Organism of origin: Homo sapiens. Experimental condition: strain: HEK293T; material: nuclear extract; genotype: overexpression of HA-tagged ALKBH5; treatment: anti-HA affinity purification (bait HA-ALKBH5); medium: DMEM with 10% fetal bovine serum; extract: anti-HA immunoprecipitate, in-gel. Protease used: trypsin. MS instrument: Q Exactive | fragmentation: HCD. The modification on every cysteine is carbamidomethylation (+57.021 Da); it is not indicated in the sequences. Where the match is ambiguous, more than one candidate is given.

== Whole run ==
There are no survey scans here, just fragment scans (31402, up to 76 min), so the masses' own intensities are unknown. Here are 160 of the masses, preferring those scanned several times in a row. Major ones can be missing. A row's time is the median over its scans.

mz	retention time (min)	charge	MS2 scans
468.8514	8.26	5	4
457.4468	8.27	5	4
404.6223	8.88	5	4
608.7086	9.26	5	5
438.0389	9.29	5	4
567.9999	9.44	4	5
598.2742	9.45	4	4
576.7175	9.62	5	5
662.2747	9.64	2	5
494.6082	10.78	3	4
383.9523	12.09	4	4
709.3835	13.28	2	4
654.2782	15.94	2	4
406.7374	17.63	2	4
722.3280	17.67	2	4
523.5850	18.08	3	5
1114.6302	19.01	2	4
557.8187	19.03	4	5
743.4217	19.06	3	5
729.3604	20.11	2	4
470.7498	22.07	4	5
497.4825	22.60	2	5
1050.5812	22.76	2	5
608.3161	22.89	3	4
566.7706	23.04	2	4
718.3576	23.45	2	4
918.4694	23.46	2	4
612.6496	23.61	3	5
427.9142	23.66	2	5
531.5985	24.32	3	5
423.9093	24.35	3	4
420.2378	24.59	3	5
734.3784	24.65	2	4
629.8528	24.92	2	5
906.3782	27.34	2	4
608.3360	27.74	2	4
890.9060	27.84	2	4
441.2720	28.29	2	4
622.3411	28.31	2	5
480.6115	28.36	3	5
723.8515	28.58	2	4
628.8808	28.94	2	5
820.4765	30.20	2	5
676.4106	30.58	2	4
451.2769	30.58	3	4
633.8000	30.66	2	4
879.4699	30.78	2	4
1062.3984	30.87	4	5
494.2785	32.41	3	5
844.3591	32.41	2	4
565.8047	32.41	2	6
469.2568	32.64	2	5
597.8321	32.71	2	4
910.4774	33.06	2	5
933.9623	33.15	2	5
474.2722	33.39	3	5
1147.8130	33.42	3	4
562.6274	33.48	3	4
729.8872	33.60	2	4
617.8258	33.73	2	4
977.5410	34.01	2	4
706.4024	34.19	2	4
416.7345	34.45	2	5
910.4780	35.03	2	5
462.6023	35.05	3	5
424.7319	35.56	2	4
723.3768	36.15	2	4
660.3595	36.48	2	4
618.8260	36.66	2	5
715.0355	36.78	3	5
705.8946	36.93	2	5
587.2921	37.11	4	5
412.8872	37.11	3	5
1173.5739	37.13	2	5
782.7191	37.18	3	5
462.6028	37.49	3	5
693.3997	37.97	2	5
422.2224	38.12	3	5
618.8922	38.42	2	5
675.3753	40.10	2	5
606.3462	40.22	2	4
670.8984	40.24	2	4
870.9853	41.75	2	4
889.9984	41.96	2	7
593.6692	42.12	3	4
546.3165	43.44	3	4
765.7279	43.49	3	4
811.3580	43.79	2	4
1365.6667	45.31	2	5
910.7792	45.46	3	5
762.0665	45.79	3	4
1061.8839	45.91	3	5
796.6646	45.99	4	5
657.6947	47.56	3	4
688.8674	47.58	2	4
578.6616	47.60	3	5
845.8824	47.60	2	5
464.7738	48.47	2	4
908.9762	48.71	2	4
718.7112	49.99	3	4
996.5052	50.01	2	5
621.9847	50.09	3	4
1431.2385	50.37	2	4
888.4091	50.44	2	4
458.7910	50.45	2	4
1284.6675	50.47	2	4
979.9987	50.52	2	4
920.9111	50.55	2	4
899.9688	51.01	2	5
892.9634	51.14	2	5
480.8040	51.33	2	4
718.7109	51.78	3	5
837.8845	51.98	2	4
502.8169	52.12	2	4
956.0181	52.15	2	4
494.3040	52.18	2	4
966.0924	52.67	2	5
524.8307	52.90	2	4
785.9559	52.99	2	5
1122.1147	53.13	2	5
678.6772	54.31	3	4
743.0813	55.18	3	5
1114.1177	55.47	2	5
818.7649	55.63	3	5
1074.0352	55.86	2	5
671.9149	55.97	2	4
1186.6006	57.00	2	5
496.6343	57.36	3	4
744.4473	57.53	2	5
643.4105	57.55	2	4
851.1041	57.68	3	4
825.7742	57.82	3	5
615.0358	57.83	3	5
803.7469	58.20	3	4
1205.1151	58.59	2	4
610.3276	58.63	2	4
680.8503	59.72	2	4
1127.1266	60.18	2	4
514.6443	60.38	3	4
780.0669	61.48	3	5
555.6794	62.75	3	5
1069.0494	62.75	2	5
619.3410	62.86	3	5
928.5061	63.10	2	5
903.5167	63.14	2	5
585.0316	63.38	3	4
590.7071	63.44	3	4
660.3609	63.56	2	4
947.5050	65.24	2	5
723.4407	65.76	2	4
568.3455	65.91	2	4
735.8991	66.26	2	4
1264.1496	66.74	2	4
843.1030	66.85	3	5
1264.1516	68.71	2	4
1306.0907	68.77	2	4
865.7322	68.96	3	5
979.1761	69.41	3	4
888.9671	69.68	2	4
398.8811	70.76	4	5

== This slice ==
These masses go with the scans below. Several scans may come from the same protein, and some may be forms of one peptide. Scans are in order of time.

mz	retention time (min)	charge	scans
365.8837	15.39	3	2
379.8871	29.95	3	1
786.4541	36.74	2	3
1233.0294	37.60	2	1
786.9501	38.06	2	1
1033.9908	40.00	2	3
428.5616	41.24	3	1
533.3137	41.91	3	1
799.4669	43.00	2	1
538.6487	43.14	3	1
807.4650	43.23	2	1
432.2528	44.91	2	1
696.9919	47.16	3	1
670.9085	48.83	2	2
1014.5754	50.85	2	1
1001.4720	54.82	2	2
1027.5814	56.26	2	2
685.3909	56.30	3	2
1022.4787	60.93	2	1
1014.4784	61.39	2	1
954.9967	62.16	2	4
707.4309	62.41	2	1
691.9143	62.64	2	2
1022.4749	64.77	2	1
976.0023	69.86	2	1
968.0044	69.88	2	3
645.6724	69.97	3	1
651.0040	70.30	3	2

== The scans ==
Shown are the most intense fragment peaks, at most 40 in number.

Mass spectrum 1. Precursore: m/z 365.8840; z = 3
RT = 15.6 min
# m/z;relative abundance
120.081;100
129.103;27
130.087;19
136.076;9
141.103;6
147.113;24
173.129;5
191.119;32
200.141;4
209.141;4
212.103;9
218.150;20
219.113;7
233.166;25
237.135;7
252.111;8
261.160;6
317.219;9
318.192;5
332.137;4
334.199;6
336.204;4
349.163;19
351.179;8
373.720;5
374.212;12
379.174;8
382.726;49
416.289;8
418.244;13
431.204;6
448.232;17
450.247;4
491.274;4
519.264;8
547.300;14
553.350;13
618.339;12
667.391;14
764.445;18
Peptide: IFAPNHVVAK, confident
Fragment annotation: Imm-F (120.08), y1-H2O+ (129.10), y1-NH3+ (130.09), y1+ (147.11), internal-FA-CO (191.12), y2-H2O+ (200.14), internal-HV-CO (209.14), internal-PN (212.10), y2+ (218.15), internal-FA (219.11), a2+ (233.17), internal-HV (237.14), internal-NH (252.11), b2+ (261.16), y3+ (317.22), y6++ (334.20), internal-HVV (336.20), internal-PNH (349.16), internal-NHV (351.18), y7-NH3++ (374.21), y7++ (382.73), y4+ (416.29), y8++ (418.24), internal-PNHV (448.23), internal-NHVV (450.25), internal-PNHVV (547.30), y5+ (553.35), internal-PNHVVA (618.34), y6+ (667.39), y7+ (764.45)

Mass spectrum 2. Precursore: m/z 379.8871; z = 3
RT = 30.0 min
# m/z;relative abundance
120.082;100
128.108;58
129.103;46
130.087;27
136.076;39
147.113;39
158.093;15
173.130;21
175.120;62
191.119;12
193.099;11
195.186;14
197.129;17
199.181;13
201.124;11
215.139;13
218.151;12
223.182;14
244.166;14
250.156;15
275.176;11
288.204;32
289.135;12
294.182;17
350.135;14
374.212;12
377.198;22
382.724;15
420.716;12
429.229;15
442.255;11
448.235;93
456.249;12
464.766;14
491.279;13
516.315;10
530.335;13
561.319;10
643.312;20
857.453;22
Peptide: [+42.0106]-IFAPNHVVAK, doubtful
Fragment annotation: Imm-F (120.08), a1+ (128.11), y1-H2O+ (129.10), y1-NH3+ (130.09), y1+ (147.11), y2-NH3+ (201.12), y2+ (218.15), a2+ (275.18), b3+ (374.21), y7++ (382.72)

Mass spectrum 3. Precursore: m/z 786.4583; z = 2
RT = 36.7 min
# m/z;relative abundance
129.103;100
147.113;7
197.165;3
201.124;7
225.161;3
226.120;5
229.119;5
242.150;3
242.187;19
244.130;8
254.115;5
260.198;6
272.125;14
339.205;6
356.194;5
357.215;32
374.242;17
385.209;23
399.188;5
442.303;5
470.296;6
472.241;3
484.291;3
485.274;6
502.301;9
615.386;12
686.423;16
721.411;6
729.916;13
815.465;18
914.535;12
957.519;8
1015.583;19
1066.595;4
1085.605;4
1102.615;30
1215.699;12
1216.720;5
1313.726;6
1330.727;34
Peptide: IKDLSTVEALQNLK, confident
Fragment annotation: y1-H2O+ (129.10), y1+ (147.11), internal-LS (201.12), b2-NH3+ (225.16), internal-DL (229.12), internal-LQ (242.15), b2+ (242.19), internal-KD (244.13), y2+ (260.20), b3-H2O+ (339.21), internal-LQN (356.19), b3+ (357.22), y3+ (374.24), a4+ (442.30), b4+ (470.30), y4-H2O+ (484.29), y4-NH3+ (485.27), y4+ (502.30), y5+ (615.39), y6+ (686.42), y13++ (729.92), y7+ (815.47), y8+ (914.54), y9+ (1015.58), y10+ (1102.62), y11+ (1215.70), y12+ (1330.73)

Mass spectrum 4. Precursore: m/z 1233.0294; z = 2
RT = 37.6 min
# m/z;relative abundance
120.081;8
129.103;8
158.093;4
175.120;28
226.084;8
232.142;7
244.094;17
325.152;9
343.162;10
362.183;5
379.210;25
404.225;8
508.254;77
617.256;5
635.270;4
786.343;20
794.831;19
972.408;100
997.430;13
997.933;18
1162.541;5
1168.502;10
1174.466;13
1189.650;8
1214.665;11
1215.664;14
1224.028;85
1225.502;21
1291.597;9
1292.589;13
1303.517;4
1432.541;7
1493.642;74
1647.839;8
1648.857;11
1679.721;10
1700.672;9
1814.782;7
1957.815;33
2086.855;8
Peptide: ENVEYIEREESDGEYDEFGR, confident
Fragment annotation: Imm-F (120.08), y1-NH3+ (158.09), y1+ (175.12), b2-H2O+ (226.08), y2+ (232.14), b2+ (244.09), b3-H2O+ (325.15), b3+ (343.16), y3-NH3+ (362.18), y3+ (379.21), y4+ (508.25), b5-H2O+ (617.26), b5+ (635.27), y6+ (786.34), y13++ (794.83), y8+ (972.41), y16++ (997.43), y16++ 13C (997.93), b9+ (1162.54), y19++ (1168.50), y10+ (1174.47), parent-H2O++ (1224.03), b10+ (1291.60), b10+ 13C (1292.59), y11+ (1303.52), y12+ (1432.54), b12+ (1493.64), b14+ (1679.72), y14-NH3+ (1700.67), b16+ (1957.82), b17+ (2086.86)

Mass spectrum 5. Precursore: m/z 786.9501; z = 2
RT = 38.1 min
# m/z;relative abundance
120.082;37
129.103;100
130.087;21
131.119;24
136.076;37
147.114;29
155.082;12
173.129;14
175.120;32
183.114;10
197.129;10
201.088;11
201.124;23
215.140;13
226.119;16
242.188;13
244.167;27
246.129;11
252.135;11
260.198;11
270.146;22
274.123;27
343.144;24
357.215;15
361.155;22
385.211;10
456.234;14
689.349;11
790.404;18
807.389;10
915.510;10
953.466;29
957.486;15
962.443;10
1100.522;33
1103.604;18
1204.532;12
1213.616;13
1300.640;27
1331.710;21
Peptide: IKDLSTVEALQ[+0.9840]NLK, tentative; IKDLSTVEALQN[+0.9840]LK, doubtful
Same sequence; the site is what is uncertain.
Fragment annotation (first sequence): y1-H2O+ (129.10), y1-NH3+ (130.09), y1+ (147.11), b2+ (242.19), y2+ (260.20), b3+ (357.22), y8+ (915.51), y10+ (1103.60), y12+ (1331.71)

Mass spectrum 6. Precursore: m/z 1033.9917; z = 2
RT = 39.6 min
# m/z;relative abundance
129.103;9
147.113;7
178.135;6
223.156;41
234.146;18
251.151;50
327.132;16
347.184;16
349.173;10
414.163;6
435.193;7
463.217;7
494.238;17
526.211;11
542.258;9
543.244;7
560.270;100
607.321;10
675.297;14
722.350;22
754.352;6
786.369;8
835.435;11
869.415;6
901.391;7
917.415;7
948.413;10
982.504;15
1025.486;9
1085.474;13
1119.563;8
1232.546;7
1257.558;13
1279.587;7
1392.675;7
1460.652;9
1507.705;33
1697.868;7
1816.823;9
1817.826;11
Peptide: HLNEIDLFHCIDPNDSK, confident
Fragment annotation: y1-H2O+ (129.10), y1+ (147.11), a2+ (223.16), y2+ (234.15), b2+ (251.15), internal-DPN (327.13), b3-H2O+ (347.18), y3+ (349.17), internal-PNDS (414.16), y4+ (463.22), b4+ (494.24), internal-HCID (526.21), y5-H2O+ (542.26), y9++ (543.24), y5+ (560.27), b5+ (607.32), y6+ (675.30), b6+ (722.35), b12++ (754.35), b7+ (835.44), b15++ (917.42), y8+ (948.41), b8+ (982.50), y9+ (1085.47), b9+ (1119.56), y10+ (1232.55), b10+ (1279.59), b11+ (1392.68), y12+ (1460.65), b12+ (1507.71), y15+ (1816.82), y15+ 13C (1817.83)

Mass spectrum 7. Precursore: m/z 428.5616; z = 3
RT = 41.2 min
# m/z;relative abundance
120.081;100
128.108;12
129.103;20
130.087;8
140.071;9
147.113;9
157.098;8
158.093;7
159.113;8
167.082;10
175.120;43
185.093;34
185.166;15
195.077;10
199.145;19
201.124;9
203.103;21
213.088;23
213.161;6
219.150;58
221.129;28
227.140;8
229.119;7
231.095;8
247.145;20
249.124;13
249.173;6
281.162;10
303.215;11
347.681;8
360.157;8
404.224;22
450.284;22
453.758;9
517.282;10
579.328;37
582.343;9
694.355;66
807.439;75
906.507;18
Peptide: [+42.0106]-STFVLDEFKR, fairly confident
Fragment annotation: Imm-F (120.08), y1-NH3+ (158.09), y1+ (175.12), internal-VL-CO (185.17), internal-LD-CO (201.12), a2+ (203.10), b2-H2O+ (213.09), internal-VL (213.16), internal-FV-CO (219.15), internal-TF-CO (221.13), internal-LD (229.12), internal-FV (247.15), internal-TF (249.12), y4-H2O++ (281.16), y2+ (303.22), y5++ (347.68), b3-H2O+ (360.16), y6++ (404.22), y3+ (450.28), y7++ (453.76), y4+ (579.33), y5+ (694.36), y6+ (807.44), y7+ (906.51)

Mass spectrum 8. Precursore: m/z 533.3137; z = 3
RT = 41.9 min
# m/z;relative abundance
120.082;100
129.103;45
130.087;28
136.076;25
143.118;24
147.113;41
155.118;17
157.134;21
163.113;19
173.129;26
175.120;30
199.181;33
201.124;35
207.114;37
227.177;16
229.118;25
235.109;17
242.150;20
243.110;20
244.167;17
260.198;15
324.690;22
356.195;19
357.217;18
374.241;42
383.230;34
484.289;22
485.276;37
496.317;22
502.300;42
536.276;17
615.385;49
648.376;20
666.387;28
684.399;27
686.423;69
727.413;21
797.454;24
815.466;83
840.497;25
Compared with scan 3, the neutral mass is about 26.02 Da heavier. The peaks in common include scan 3's y1+, y2+, y3+, y4+, y5+, y6+ and y7+. Moved by the same mass: scan 3's b3+ to 383.23, b4+ to 496.32.
Peptide: [+26.0157]-IKDLSTVEALQNLK, fairly confident
Fragment annotation: y1-H2O+ (129.10), y1-NH3+ (130.09), y1+ (147.11), internal-LS-CO (173.13), internal-LS (201.12), internal-DL (229.12), internal-LQ (242.15), internal-QN (243.11), y2+ (260.20), internal-LQN (356.20), y3-NH3+ (357.22), y3+ (374.24), b3+ (383.23), y4-H2O+ (484.29), y4-NH3+ (485.28), b4+ (496.32), y4+ (502.30), y5+ (615.39), b6-H2O+ (666.39), b6+ (684.40), y6+ (686.42), y7-H2O+ (797.45), y7+ (815.47)

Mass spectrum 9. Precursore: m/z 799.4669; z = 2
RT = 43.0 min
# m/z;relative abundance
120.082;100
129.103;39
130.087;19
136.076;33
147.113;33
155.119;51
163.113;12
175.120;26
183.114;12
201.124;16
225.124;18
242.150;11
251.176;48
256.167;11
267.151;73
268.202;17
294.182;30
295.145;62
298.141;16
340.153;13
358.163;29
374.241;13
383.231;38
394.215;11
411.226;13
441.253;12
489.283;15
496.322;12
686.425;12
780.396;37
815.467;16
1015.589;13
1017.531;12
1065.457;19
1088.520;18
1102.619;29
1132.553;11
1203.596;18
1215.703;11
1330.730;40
The same neutral mass as scan 8, at another charge. The peaks in common include that scan's b3+, y1+, y3+, y6+ and y7+.
Peptide: [+26.0157]-IKDLSTVEALQNLK, fairly confident
Fragment annotation: y1-H2O+ (129.10), y1-NH3+ (130.09), y1+ (147.11), b2-NH3+ (251.18), b2+ (268.20), y3+ (374.24), b3+ (383.23), y6+ (686.43), y7+ (815.47), y9+ (1015.59), y10+ (1102.62), y11+ (1215.70), y12+ (1330.73)

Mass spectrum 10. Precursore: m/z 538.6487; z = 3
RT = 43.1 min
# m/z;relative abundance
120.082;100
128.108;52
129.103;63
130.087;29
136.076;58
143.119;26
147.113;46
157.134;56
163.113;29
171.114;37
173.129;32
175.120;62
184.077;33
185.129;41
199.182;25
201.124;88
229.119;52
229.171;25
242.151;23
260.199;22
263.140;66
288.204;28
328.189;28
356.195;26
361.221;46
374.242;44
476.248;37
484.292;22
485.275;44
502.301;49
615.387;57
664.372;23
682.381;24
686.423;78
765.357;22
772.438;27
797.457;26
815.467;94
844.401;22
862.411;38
Relative to scan 3, the neutral mass is about 42.02 Da heavier. Shared peaks include scan 3's y1+, y2+, y3+, y4+, y5+, y6+ and y7+.
Peptide: [+42.0106]-IKDLSTVEALQNLK, tentative
Fragment annotation: a1+ (128.11), y1-H2O+ (129.10), y1-NH3+ (130.09), y1+ (147.11), y2+ (260.20), internal-LQN (356.20), y3+ (374.24), y4-H2O+ (484.29), y4-NH3+ (485.28), y4+ (502.30), y5+ (615.39), b6-H2O+ (682.38), y6+ (686.42), y7-H2O+ (797.46), y7+ (815.47)

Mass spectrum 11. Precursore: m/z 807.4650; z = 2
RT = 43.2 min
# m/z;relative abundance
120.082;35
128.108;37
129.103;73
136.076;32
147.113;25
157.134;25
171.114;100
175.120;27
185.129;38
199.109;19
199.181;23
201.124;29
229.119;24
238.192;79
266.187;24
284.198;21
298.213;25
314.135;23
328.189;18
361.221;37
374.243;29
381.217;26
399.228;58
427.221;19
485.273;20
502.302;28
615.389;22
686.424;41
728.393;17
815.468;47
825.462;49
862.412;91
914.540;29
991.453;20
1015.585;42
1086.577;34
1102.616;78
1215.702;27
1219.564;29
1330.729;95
Against scan 3, this peptide measures about 42.01 Da heavier. The peaks in common include scan 3's y5+, y6+, y7+, y8+, y9+, y10+, y11+ and y12+. Shifted by that mass: scan 3's b2+ to 284.20, b3+ to 399.23.
Peptide: [+42.0106]-IKDLSTVEALQNLK, leaning; IK[+42.0106]DLSTVEALQNLK, doubtful
Same sequence; the site is what is uncertain.
Fragment annotation (first sequence): a1+ (128.11), y1-H2O+ (129.10), y1+ (147.11), internal-AL-CO (157.13), internal-AL (185.13), internal-LS (201.12), internal-DL (229.12), b2-H2O+ (266.19), b2+ (284.20), y3+ (374.24), b3-H2O+ (381.22), b3+ (399.23), y4-NH3+ (485.27), y4+ (502.30), y5+ (615.39), y6+ (686.42), y7+ (815.47), y8+ (914.54), y9+ (1015.59), y10+ (1102.62), y11+ (1215.70), y12+ (1330.73)

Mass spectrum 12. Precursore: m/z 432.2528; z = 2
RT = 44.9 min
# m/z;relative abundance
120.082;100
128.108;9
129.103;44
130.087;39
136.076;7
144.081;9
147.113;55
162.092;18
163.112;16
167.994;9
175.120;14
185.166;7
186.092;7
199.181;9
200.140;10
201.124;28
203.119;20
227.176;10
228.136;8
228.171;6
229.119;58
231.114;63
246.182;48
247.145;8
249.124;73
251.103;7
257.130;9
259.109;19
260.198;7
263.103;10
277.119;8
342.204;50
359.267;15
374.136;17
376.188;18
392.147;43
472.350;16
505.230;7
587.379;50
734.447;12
Peptide: [+42.0106]-SFDLLVK, fairly confident
Fragment annotation: Imm-F (120.08), y1-H2O+ (129.10), y1-NH3+ (130.09), y1+ (147.11), internal-LL-CO (199.18), internal-DL-CO (201.12), internal-LL (227.18), y2-H2O+ (228.17), internal-DL (229.12), y2+ (246.18), a2+ (249.12), b2-H2O+ (259.11), internal-FD (263.10), b2+ (277.12), internal-DLL (342.20), y3+ (359.27), b3-H2O+ (374.14), internal-FDL (376.19), b3+ (392.15), y4+ (472.35), b4+ (505.23), y5+ (587.38), y6+ (734.45)

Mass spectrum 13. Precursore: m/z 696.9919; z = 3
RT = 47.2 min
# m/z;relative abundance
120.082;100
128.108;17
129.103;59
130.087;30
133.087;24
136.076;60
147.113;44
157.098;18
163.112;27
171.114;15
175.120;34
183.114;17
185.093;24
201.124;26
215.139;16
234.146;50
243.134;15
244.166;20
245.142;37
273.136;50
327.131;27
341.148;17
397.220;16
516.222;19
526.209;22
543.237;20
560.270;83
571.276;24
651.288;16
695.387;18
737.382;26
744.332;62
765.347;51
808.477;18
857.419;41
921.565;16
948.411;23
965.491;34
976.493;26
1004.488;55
Relative to scan 6, this peptide measures about 21.99 Da heavier. The peaks in common include scan 6's y1+, y2+, y5+, y8+ and y9++. Shifted by that mass, divided by the ion's charge: that scan's b4+ to 516.22, b6+ to 744.33, b7+ to 857.42, b8+ to 1004.49, b12++ to 765.35.
Peptide: HLNEIDLFHCIDPNDSK and a sodium ion in place of a proton (+21.982 Da), position not fixed by the fragments, fairly confident
Fragment annotation: Imm-F (120.08), y1-H2O+ (129.10), y1-NH3+ (130.09), y1+ (147.11), y2+ (234.15), internal-DPN (327.13), b4+ (516.22), internal-HCID (526.21), y9++ (543.24), y5+ (560.27), b9++ (571.28), b10++ (651.29), b6+ (744.33), b12++ (765.35), b7+ (857.42), y8+ (948.41), a8+ (976.49), b8+ (1004.49)

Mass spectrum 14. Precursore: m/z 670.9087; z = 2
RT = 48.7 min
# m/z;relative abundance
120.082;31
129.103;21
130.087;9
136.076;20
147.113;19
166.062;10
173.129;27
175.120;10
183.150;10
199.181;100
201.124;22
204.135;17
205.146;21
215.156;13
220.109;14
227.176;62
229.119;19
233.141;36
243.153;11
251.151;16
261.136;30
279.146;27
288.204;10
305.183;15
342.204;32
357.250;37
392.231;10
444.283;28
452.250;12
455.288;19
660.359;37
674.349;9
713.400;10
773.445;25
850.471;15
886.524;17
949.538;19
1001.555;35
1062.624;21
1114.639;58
Peptide: IILDLISESPIK, confident
Fragment annotation: y1-H2O+ (129.10), y1-NH3+ (130.09), y1+ (147.11), internal-IS-CO (173.13), a2+ (199.18), internal-IS (201.12), b2+ (227.18), internal-LD (229.12), internal-ILD (342.20), y3+ (357.25), y4+ (444.28), b4+ (455.29), y6+ (660.36), y7+ (773.45), y8+ (886.52), y9+ (1001.56), y10+ (1114.64)

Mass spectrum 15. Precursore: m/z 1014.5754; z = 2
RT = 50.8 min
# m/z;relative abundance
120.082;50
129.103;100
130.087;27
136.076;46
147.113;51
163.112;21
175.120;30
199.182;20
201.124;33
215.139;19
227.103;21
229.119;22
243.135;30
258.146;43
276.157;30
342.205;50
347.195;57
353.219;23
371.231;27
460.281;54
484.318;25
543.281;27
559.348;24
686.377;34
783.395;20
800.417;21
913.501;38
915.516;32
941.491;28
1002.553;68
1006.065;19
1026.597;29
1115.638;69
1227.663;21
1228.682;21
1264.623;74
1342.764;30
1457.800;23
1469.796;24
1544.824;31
Peptide: KLELSDNIISGGLEVLAEK, confident
Fragment annotation: y1-H2O+ (129.10), y1-NH3+ (130.09), y1+ (147.11), internal-LS (201.12), internal-LE-CO (215.14), internal-EV (229.12), internal-LE (243.14), y2-H2O+ (258.15), y2+ (276.16), internal-LEV (342.21), y3+ (347.20), b3-H2O+ (353.22), b3+ (371.23), y4+ (460.28), b4+ (484.32), y5+ (559.35), b6+ (686.38), b7-NH3+ (783.40), b7+ (800.42), b8+ (913.50), y9+ (915.52), y10+ (1002.55), parent-NH3++ (1006.07), b9+ (1026.60), y11+ (1115.64), b12+ (1227.66), y13+ (1342.76), y14+ (1457.80), b14+ (1469.80), y15+ (1544.82)

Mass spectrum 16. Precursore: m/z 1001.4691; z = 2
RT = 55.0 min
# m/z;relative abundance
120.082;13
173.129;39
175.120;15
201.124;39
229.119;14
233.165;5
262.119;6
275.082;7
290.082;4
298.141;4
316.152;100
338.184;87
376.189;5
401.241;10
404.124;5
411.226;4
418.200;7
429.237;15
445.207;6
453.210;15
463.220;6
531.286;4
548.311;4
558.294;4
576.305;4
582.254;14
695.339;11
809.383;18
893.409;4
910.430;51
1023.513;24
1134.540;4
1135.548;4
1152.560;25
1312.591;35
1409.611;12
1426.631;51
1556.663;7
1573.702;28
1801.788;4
Peptide: SLDLFNCEITNLEDYR, confident
Fragment annotation: Imm-F (120.08), a2+ (173.13), y1+ (175.12), b2+ (201.12), internal-LD (229.12), internal-FN (262.12), internal-NC (275.08), internal-CE (290.08), b3-H2O+ (298.14), b3+ (316.15), y2+ (338.18), internal-DLF (376.19), a4+ (401.24), internal-NCE (404.12), b4-H2O+ (411.23), b4+ (429.24), y3+ (453.21), a5+ (548.31), b5-H2O+ (558.29), b5+ (576.31), y4+ (582.25), y5+ (695.34), y6+ (809.38), y7-NH3+ (893.41), y7+ (910.43), y8+ (1023.51), y9-H2O+ (1134.54), y9-H2O+ 13C (1135.55), y9+ (1152.56), y10+ (1312.59), y11-NH3+ (1409.61), y11+ (1426.63), y12-NH3+ (1556.66), y12+ (1573.70)

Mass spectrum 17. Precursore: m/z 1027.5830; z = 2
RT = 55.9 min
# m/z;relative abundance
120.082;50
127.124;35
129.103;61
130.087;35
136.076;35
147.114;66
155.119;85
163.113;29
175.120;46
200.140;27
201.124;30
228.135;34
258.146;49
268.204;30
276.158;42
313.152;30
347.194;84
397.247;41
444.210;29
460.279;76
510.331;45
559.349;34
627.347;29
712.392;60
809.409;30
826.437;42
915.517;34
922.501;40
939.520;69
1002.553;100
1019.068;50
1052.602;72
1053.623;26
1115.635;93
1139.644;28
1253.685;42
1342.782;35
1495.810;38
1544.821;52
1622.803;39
Against scan 15, the neutral mass is about 26.02 Da heavier. Recurring here: scan 15's y2+, y3+, y4+, y5+, y9+, y10+, y11+ and y15+. Moved by the same mass: that scan's b3+ to 397.25, b4+ to 510.33, b6+ to 712.39, b7+ to 826.44, b8+ to 939.52.
Peptide: [+26.0157]-KLELSDNIISGGLEVLAEK, fairly confident
Fragment annotation: a1+ (127.12), y1-H2O+ (129.10), y1-NH3+ (130.09), y1+ (147.11), b1+ (155.12), internal-NI-CO (200.14), internal-LS (201.12), internal-NI (228.14), y2-H2O+ (258.15), b2+ (268.20), y2+ (276.16), y3+ (347.19), b3+ (397.25), y4+ (460.28), b4+ (510.33), y5+ (559.35), b12++ (627.35), b6+ (712.39), b7-NH3+ (809.41), b7+ (826.44), y9+ (915.52), b8-NH3+ (922.50), b8+ (939.52), y10+ (1002.55), parent-NH3++ (1019.07), b9+ (1052.60), y11+ (1115.64), b10+ (1139.64), b12+ (1253.69), b14+ (1495.81), y15+ (1544.82)

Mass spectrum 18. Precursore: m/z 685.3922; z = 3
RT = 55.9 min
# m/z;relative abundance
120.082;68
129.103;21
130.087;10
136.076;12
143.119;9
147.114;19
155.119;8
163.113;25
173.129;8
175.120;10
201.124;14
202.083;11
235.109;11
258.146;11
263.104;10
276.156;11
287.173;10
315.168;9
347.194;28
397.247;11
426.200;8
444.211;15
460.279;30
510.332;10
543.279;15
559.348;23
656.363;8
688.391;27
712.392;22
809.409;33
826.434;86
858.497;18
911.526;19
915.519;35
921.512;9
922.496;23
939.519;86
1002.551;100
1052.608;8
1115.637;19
Same neutral mass as scan 17, at another charge and at about the same time. The peaks in common include that scan's y1+, y2+, y3+, y4+, y5+, y9+, y10+ and y11+.
Peptide: [+26.0157]-KLELSDNIISGGLEVLAEK, fairly confident
Fragment annotation: y1-H2O+ (129.10), y1-NH3+ (130.09), y1+ (147.11), b1+ (155.12), internal-LS-CO (173.13), internal-LS (201.12), internal-SGG (202.08), y2-H2O+ (258.15), y2+ (276.16), internal-ISGG (315.17), y3+ (347.19), b3+ (397.25), y4+ (460.28), b4+ (510.33), y5+ (559.35), y6+ (688.39), b6+ (712.39), b7-NH3+ (809.41), b7+ (826.43), y8+ (858.50), a8+ (911.53), y9+ (915.52), b8-H2O+ (921.51), b8-NH3+ (922.50), b8+ (939.52), y10+ (1002.55), b9+ (1052.61), y11+ (1115.64)

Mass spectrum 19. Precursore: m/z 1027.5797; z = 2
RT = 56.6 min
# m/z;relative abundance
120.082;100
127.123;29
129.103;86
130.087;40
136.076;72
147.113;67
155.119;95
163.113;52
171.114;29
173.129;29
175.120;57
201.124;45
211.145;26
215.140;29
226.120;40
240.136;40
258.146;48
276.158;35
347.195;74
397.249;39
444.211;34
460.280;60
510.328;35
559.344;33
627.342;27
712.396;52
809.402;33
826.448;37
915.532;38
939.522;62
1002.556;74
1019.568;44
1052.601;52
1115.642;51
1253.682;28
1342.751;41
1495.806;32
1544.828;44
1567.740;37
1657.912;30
Same precursor as scan 17. The peaks in common include that scan's y2+, y3+, y4+, y5+, y9+, y10+, y11+ and y15+.
Peptide: [+26.0157]-KLELSDNIISGGLEVLAEK, fairly confident
Fragment annotation: a1+ (127.12), y1-H2O+ (129.10), y1-NH3+ (130.09), y1+ (147.11), b1+ (155.12), internal-GL (171.11), internal-LS-CO (173.13), internal-LS (201.12), y2-H2O+ (258.15), y2+ (276.16), y3+ (347.20), b3+ (397.25), y4+ (460.28), b4+ (510.33), y5+ (559.34), b12++ (627.34), b6+ (712.40), b7-NH3+ (809.40), b7+ (826.45), y9+ (915.53), b8+ (939.52), y10+ (1002.56), b9+ (1052.60), y11+ (1115.64), b12+ (1253.68), y13+ (1342.75), b14+ (1495.81), y15+ (1544.83), y16+ (1657.91)

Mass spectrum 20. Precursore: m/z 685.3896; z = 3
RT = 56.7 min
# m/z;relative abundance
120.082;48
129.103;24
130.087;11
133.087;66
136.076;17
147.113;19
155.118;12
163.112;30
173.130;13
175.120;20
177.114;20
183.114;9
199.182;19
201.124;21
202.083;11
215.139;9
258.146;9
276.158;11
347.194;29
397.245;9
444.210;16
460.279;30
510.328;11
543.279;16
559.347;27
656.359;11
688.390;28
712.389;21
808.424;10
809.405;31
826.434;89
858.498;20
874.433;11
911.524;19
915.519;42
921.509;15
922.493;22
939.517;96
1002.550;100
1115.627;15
Same neutral mass as scan 19, in a different charge state and at about the same time. The peaks in common include scan 19's y1+, y2+, y3+, y4+, y5+, y9+, y10+ and y11+.
Peptide: [+26.0157]-KLELSDNIISGGLEVLAEK, fairly confident
Fragment annotation: y1-H2O+ (129.10), y1-NH3+ (130.09), y1+ (147.11), b1+ (155.12), internal-LS-CO (173.13), internal-LS-H2O (183.11), internal-LS (201.12), internal-SGG (202.08), y2-H2O+ (258.15), y2+ (276.16), y3+ (347.19), b3+ (397.25), y4+ (460.28), b4+ (510.33), y5+ (559.35), y6+ (688.39), b6+ (712.39), b7-H2O+ (808.42), b7-NH3+ (809.41), b7+ (826.43), y8+ (858.50), a8+ (911.52), y9+ (915.52), b8-H2O+ (921.51), b8-NH3+ (922.49), b8+ (939.52), y10+ (1002.55), y11+ (1115.63)

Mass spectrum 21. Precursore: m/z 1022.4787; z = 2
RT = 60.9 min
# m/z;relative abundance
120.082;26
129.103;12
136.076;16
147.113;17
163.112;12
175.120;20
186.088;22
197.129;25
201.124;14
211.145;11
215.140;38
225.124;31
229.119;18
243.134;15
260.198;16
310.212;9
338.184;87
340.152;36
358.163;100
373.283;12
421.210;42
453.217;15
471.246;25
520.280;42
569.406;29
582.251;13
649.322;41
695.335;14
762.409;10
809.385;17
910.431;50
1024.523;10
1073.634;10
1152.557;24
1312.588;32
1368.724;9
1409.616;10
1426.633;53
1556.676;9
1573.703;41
Compared with scan 16, this peptide measures about 42.02 Da heavier. Shared peaks include that scan's y4+, y5+, y6+, y7+, y9+, y10+, y11+ and y12+. Shifted by that mass: that scan's b3+ to 358.16, b4+ to 471.25.
Peptide: [+42.0106]-SLDLFNCEITNLEDYR, leaning
Fragment annotation: Imm-F (120.08), Imm-Y (136.08), y1+ (175.12), internal-LD-CO (201.12), a2+ (215.14), b2-H2O+ (225.12), internal-LD (229.12), b2+ (243.13), y2+ (338.18), b3-H2O+ (340.15), b3+ (358.16), b4+ (471.25), y4+ (582.25), y5+ (695.34), y6+ (809.39), y7+ (910.43), y9+ (1152.56), y10+ (1312.59), y11-NH3+ (1409.62), y11+ (1426.63), y12-NH3+ (1556.68), y12+ (1573.70)

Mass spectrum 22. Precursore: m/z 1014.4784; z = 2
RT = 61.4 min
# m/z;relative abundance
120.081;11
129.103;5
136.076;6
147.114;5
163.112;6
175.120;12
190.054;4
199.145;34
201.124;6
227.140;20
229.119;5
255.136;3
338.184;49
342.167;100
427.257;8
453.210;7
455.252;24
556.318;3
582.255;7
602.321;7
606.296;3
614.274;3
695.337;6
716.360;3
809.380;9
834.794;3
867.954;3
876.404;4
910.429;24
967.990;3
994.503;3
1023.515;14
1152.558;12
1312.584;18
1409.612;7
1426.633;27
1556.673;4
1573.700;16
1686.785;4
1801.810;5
Compared with scan 16, the neutral mass is about 26.02 Da heavier. Shared peaks include that scan's y5+, y6+, y7+, y8+, y9+, y10+, y11+ and y12+. Shifted by that mass: scan 16's b2+ to 227.14, b3+ to 342.17, b4+ to 455.25, b5+ to 602.32.
Peptide: [+26.0157]-SLDLFNCEITNLEDYR, fairly confident
Fragment annotation: Imm-F (120.08), Imm-Y (136.08), y1+ (175.12), a2+ (199.15), internal-LD-CO (201.12), b2+ (227.14), internal-LD (229.12), y2+ (338.18), b3+ (342.17), a4+ (427.26), y3+ (453.21), b4+ (455.25), y4+ (582.26), b5+ (602.32), y5+ (695.34), b6+ (716.36), y6+ (809.38), y7+ (910.43), y8+ (1023.52), y9+ (1152.56), y10+ (1312.58), y11-NH3+ (1409.61), y11+ (1426.63), y12-NH3+ (1556.67), y12+ (1573.70), y13+ (1686.79), y14+ (1801.81)

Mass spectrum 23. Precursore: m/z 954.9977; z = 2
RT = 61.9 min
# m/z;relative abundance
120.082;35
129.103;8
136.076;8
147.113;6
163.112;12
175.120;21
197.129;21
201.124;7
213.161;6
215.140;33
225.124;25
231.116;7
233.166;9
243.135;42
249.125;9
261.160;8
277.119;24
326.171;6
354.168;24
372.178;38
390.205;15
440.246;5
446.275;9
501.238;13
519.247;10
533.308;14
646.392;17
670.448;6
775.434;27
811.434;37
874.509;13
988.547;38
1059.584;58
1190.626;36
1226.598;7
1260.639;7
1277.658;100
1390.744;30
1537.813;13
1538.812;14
Peptide: ELEFLSMANVELSSLAR, confident
Fragment annotation: Imm-F (120.08), y1+ (175.12), internal-LS (201.12), a2+ (215.14), b2-H2O+ (225.12), internal-FL-CO (233.17), b2+ (243.14), internal-EF-CO (249.13), internal-FL (261.16), internal-EF (277.12), b3-H2O+ (354.17), b3+ (372.18), internal-LEF (390.21), y4+ (446.28), b4-H2O+ (501.24), b4+ (519.25), y5+ (533.31), y6+ (646.39), y7+ (775.43), y8+ (874.51), y9+ (988.55), y10+ (1059.58), y11+ (1190.63), y12-NH3+ (1260.64), y12+ (1277.66), y13+ (1390.74), y14+ (1537.81), y14+ 13C (1538.81)

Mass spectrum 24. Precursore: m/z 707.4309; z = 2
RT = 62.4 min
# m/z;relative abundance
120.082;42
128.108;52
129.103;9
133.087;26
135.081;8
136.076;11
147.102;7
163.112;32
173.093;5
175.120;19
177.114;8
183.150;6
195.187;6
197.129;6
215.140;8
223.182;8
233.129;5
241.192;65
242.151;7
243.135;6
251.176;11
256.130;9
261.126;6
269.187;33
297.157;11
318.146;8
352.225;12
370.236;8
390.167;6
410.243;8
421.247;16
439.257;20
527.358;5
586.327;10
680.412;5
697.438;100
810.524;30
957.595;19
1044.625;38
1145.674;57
Peptide: [+42.0106]-LLTSFLPAQLLR, leaning
Fragment annotation: Imm-F (120.08), a1+ (128.11), y1+ (175.12), internal-LT-H2O (197.13), internal-LT (215.14), a2+ (241.19), internal-QL (242.15), b2-H2O+ (251.18), b2+ (269.19), internal-PAQ (297.16), b3-H2O+ (352.23), b3+ (370.24), internal-LPAQ (410.24), b4-H2O+ (439.26), b5-H2O+ (586.33), y6-NH3+ (680.41), y6+ (697.44), y7+ (810.52), y8+ (957.60), y9+ (1044.63), y10+ (1145.67)

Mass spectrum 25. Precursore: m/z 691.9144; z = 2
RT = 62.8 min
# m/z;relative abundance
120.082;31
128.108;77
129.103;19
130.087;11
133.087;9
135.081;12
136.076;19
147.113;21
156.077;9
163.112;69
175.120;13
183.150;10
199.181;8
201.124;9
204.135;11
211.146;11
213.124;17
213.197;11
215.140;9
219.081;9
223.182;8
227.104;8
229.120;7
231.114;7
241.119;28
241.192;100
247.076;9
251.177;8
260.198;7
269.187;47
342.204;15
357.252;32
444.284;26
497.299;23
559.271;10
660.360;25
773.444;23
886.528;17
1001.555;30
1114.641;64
Against scan 14, the neutral mass is about 42.01 Da heavier. Recurring here: that scan's y1+, y3+, y4+, y6+, y7+, y8+, y9+ and y10+. Shifted by that mass: that scan's b2+ to 269.19, b4+ to 497.30.
Peptide: [+42.0106]-IILDLISESPIK, leaning
Fragment annotation: a1+ (128.11), y1-H2O+ (129.10), y1-NH3+ (130.09), y1+ (147.11), internal-PI-CO (183.15), internal-IS (201.12), internal-PI (211.15), internal-LD (229.12), a2+ (241.19), b2-H2O+ (251.18), y2+ (260.20), b2+ (269.19), internal-ILD (342.20), y3+ (357.25), y4+ (444.28), b4+ (497.30), y6+ (660.36), y7+ (773.44), y8+ (886.53), y9+ (1001.56), y10+ (1114.64)

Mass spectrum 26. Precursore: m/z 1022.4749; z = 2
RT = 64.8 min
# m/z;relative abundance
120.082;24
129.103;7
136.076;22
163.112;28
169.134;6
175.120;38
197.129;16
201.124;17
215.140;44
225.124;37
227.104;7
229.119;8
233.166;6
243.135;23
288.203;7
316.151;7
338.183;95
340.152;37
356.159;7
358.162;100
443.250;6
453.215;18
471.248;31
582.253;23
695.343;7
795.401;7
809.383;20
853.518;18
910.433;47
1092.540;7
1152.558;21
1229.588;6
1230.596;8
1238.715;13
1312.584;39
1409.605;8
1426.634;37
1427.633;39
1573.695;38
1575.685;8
Compared with scan 16, this peptide measures about 42.01 Da heavier. Recurring here: scan 16's y4+, y5+, y6+, y7+, y9+, y10+, y11+ and y12+. Moved by the same mass: scan 16's b2+ to 243.14, b3+ to 358.16, b4+ to 471.25.
Peptide: [+42.0106]-SLDLFNCEITNLEDYR, fairly confident
Fragment annotation: Imm-F (120.08), Imm-Y (136.08), y1+ (175.12), internal-LD-CO (201.12), a2+ (215.14), b2-H2O+ (225.12), internal-LD (229.12), b2+ (243.14), y2+ (338.18), b3-H2O+ (340.15), b3+ (358.16), a4+ (443.25), y3+ (453.22), b4+ (471.25), y4+ (582.25), y5+ (695.34), y6+ (809.38), y7+ (910.43), y9+ (1152.56), y10+ (1312.58), y11-NH3+ (1409.61), y11+ (1426.63), y11+ 13C (1427.63), y12+ (1573.70)

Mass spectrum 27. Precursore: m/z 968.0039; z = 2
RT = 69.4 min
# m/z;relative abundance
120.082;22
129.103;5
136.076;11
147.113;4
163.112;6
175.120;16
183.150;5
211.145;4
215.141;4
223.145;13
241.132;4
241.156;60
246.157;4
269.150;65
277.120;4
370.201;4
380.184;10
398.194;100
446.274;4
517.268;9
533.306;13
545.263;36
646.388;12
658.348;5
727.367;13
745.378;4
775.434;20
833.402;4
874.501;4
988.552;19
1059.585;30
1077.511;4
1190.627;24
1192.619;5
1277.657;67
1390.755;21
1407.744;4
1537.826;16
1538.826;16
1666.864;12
Relative to scan 23, the neutral mass is about 26.01 Da heavier. Recurring here: that scan's y7+, y8+, y9+, y10+, y11+, y12+, y13+ and y14+. Shifted by that mass: that scan's b2+ to 269.15, b3+ to 398.19, b4+ to 545.26.
Peptide: [+26.0157]-ELEFLSMANVELSSLAR, fairly confident
Fragment annotation: Imm-F (120.08), y1+ (175.12), a2+ (241.16), y2+ (246.16), b2+ (269.15), internal-EF (277.12), a3+ (370.20), b3-H2O+ (380.18), b3+ (398.19), y4+ (446.27), a4+ (517.27), y5+ (533.31), b4+ (545.26), y6+ (646.39), b5+ (658.35), b6-H2O+ (727.37), b6+ (745.38), y7+ (775.43), y8+ (874.50), y9+ (988.55), y10+ (1059.59), y11+ (1190.63), y12+ (1277.66), y13+ (1390.76), y14+ (1537.83), y14+ 13C (1538.83), y15+ (1666.86)

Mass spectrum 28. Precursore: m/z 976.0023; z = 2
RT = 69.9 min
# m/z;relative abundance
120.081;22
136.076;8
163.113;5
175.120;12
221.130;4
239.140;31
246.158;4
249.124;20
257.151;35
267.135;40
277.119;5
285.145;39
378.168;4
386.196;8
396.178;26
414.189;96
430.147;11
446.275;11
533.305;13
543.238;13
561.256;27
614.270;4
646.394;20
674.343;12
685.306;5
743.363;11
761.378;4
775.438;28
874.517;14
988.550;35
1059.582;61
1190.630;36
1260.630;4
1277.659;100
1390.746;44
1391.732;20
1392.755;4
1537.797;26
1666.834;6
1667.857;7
Relative to scan 23, this peptide measures about 42.01 Da heavier. Shared peaks include that scan's y7+, y8+, y9+, y10+, y11+, y12+, y13+ and y14+. Shifted by that mass: that scan's b2+ to 285.15, b3+ to 414.19, b4+ to 561.26.
Peptide: [+42.0106]-ELEFLSMANVELSSLAR, leaning
Fragment annotation: Imm-F (120.08), y1+ (175.12), y2+ (246.16), internal-EF-CO (249.12), a2+ (257.15), b2-H2O+ (267.14), internal-EF (277.12), b2+ (285.15), a3+ (386.20), b3-H2O+ (396.18), b3+ (414.19), y4+ (446.28), y5+ (533.31), b4-H2O+ (543.24), b4+ (561.26), y6+ (646.39), b5+ (674.34), b6-H2O+ (743.36), b6+ (761.38), y7+ (775.44), y8+ (874.52), y9+ (988.55), y10+ (1059.58), y11+ (1190.63), y12-NH3+ (1260.63), y12+ (1277.66), y13+ (1390.75), y14+ (1537.80), y15+ (1666.83)

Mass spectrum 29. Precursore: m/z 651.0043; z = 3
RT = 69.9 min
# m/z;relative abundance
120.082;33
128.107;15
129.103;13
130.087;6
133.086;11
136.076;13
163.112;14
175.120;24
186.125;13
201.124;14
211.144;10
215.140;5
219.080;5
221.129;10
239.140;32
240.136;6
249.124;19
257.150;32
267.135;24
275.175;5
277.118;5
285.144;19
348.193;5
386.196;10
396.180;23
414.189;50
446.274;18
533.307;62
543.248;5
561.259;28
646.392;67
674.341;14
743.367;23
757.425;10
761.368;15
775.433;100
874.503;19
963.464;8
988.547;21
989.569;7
Relative to scan 23, the neutral mass is about 42.01 Da heavier. The peaks in common include scan 23's y1+, y4+, y5+, y6+, y7+, y8+ and y9+. Moved by the same mass: that scan's b2+ to 285.14, b3+ to 414.19, b4+ to 561.26.
Peptide: [+42.0106]-ELEFLSMANVELSSLAR, leaning
Fragment annotation: Imm-F (120.08), y1+ (175.12), internal-LS (201.12), internal-SM (219.08), internal-EF-CO (249.12), a2+ (257.15), b2-H2O+ (267.14), internal-EF (277.12), b2+ (285.14), internal-FLS (348.19), a3+ (386.20), b3-H2O+ (396.18), b3+ (414.19), y4+ (446.27), y5+ (533.31), b4-H2O+ (543.25), b4+ (561.26), y6+ (646.39), b5+ (674.34), b6-H2O+ (743.37), y7-H2O+ (757.43), b6+ (761.37), y7+ (775.43), y8+ (874.50), b8+ (963.46), y9+ (988.55)

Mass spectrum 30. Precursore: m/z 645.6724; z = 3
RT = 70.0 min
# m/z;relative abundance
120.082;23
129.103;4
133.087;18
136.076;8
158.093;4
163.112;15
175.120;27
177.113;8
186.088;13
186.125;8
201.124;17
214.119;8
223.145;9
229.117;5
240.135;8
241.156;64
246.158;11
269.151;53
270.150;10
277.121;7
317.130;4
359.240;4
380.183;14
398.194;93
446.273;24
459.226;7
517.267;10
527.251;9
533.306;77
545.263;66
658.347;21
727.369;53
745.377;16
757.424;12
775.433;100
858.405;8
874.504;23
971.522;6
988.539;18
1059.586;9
The same neutral mass as scan 27, in a different charge state. Shared peaks include scan 27's y1+, y2+, y4+, y5+, y7+, y8+, y9+ and y10+.
Peptide: [+26.0157]-ELEFLSMANVELSSLAR, fairly confident
Fragment annotation: Imm-F (120.08), y1-NH3+ (158.09), y1+ (175.12), internal-AN (186.09), internal-NV-CO (186.13), internal-LS (201.12), internal-NV (214.12), internal-VE (229.12), a2+ (241.16), y2+ (246.16), b2+ (269.15), internal-EF (277.12), internal-MAN (317.13), y3+ (359.24), b3-H2O+ (380.18), b3+ (398.19), y4+ (446.27), a4+ (517.27), b4-H2O+ (527.25), y5+ (533.31), b4+ (545.26), b5+ (658.35), b6-H2O+ (727.37), b6+ (745.38), y7-H2O+ (757.42), y7+ (775.43), b7-H2O+ (858.41), y8+ (874.50), y9-NH3+ (971.52), y9+ (988.54), y10+ (1059.59)

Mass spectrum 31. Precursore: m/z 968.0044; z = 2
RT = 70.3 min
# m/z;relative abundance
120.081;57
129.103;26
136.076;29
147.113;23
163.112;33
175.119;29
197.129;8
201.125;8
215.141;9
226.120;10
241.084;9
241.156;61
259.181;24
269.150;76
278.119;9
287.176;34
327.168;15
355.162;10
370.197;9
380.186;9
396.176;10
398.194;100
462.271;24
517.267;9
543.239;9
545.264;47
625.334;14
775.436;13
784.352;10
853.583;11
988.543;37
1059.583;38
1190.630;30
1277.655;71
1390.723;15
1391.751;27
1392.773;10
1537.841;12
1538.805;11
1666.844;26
Same precursor as scan 27. Shared peaks include scan 27's b4+, y1+, y7+, y9+, y10+, y11+, y12+ and y15+.
Peptide: [+26.0157]-ELEFLSMANVELSSLAR, fairly confident
Fragment annotation: Imm-F (120.08), y1+ (175.12), internal-LS (201.13), a2+ (241.16), b2+ (269.15), a3+ (370.20), b3-H2O+ (380.19), b3+ (398.19), a4+ (517.27), b4+ (545.26), y7+ (775.44), y9+ (988.54), y10+ (1059.58), y11+ (1190.63), y12+ (1277.66), y13+ (1390.72), y15+ (1666.84)

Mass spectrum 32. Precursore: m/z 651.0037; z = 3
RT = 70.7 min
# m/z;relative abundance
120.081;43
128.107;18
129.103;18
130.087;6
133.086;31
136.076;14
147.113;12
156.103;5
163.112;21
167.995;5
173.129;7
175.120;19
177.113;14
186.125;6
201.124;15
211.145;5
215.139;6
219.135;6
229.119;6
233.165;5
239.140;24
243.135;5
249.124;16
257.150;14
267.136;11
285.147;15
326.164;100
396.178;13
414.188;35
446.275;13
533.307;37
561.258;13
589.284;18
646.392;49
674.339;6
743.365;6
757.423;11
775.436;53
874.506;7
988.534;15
Relative to scan 23, the neutral mass is about 42.01 Da heavier. The peaks in common include that scan's y1+, y4+, y5+, y6+, y7+ and y8+. Moved by the same mass: scan 23's b2+ to 285.15, b3+ to 414.19, b4+ to 561.26.
Peptide: [+42.0106]-ELEFLSMANVELSSLAR, leaning
Fragment annotation: Imm-F (120.08), internal-LS-CO (173.13), y1+ (175.12), internal-LS (201.12), internal-LE-CO (215.14), internal-VE (229.12), internal-LE (243.14), a2+ (257.15), b2-H2O+ (267.14), b2+ (285.15), b3-H2O+ (396.18), b3+ (414.19), y4+ (446.28), y5+ (533.31), b4+ (561.26), y6+ (646.39), b5+ (674.34), b6-H2O+ (743.37), y7-H2O+ (757.42), y7+ (775.44), y8+ (874.51)

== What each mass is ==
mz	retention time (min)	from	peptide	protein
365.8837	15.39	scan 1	IFAPNHVVAK	RPL18A
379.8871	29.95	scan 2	[+42.0106]-IFAPNHVVAK (only a guess)	RPL18A, if the peptide is right
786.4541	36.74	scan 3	IKDLSTVEALQNLK	ANP32E
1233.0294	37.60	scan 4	ENVEYIEREESDGEYDEFGR	ZRANB2
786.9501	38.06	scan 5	IKDLSTVEALQ[+0.9840]NLK (site uncertain)	ANP32E
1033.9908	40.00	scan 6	HLNEIDLFHCIDPNDSK	PTGES3
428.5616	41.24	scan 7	[+42.0106]-STFVLDEFKR	EEF1G
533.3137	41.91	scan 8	[+26.0157]-IKDLSTVEALQNLK	ANP32E
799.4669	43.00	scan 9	[+26.0157]-IKDLSTVEALQNLK	ANP32E
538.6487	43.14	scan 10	[+42.0106]-IKDLSTVEALQNLK (uncertain)	ANP32E, if the peptide is right
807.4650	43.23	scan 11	[+42.0106]-IKDLSTVEALQNLK (site uncertain)	ANP32E
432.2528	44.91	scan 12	[+42.0106]-SFDLLVK	CACYBP
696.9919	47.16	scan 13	HLNEIDLFHCIDPNDSK, carrying a sodium ion in place of a proton (+21.982 Da) at an undetermined site	PTGES3
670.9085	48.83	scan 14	IILDLISESPIK	HNRNPK
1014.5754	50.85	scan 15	KLELSDNIISGGLEVLAEK	ANP32E
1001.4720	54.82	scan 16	SLDLFNCEITNLEDYR	ANP32E
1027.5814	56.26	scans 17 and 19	[+26.0157]-KLELSDNIISGGLEVLAEK	ANP32E
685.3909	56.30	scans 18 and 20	[+26.0157]-KLELSDNIISGGLEVLAEK	ANP32E
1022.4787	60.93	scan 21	[+42.0106]-SLDLFNCEITNLEDYR (uncertain)	ANP32E, if the peptide is right
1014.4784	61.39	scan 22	[+26.0157]-SLDLFNCEITNLEDYR	ANP32E
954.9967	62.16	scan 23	ELEFLSMANVELSSLAR	ANP32E
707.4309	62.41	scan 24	[+42.0106]-LLTSFLPAQLLR (uncertain)	SLC3A2, if the peptide is right
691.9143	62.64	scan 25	[+42.0106]-IILDLISESPIK (uncertain)	HNRNPK, if the peptide is right
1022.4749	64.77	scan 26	[+42.0106]-SLDLFNCEITNLEDYR	ANP32E
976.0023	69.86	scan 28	[+42.0106]-ELEFLSMANVELSSLAR (uncertain)	ANP32E, if the peptide is right
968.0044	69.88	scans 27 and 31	[+26.0157]-ELEFLSMANVELSSLAR	ANP32E
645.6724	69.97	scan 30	[+26.0157]-ELEFLSMANVELSSLAR	ANP32E
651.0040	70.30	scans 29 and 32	[+42.0106]-ELEFLSMANVELSSLAR (uncertain)	ANP32E, if the peptide is right

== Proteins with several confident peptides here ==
- Scans 3, 5, 8, 9, 11, 15, 16, 17, 18, 19, 20, 22, 23, 26, 27, 30 and 31: 4 peptides of Acidic leucine-rich nuclear phosphoprotein 32 family member E (ANP32E, Q9BTT0). These scans cover residues 43-59, 68-86, 100-113 and 117-132 of its 268 residues. Scans 10, 21, 28, 29 and 32 may belong here too.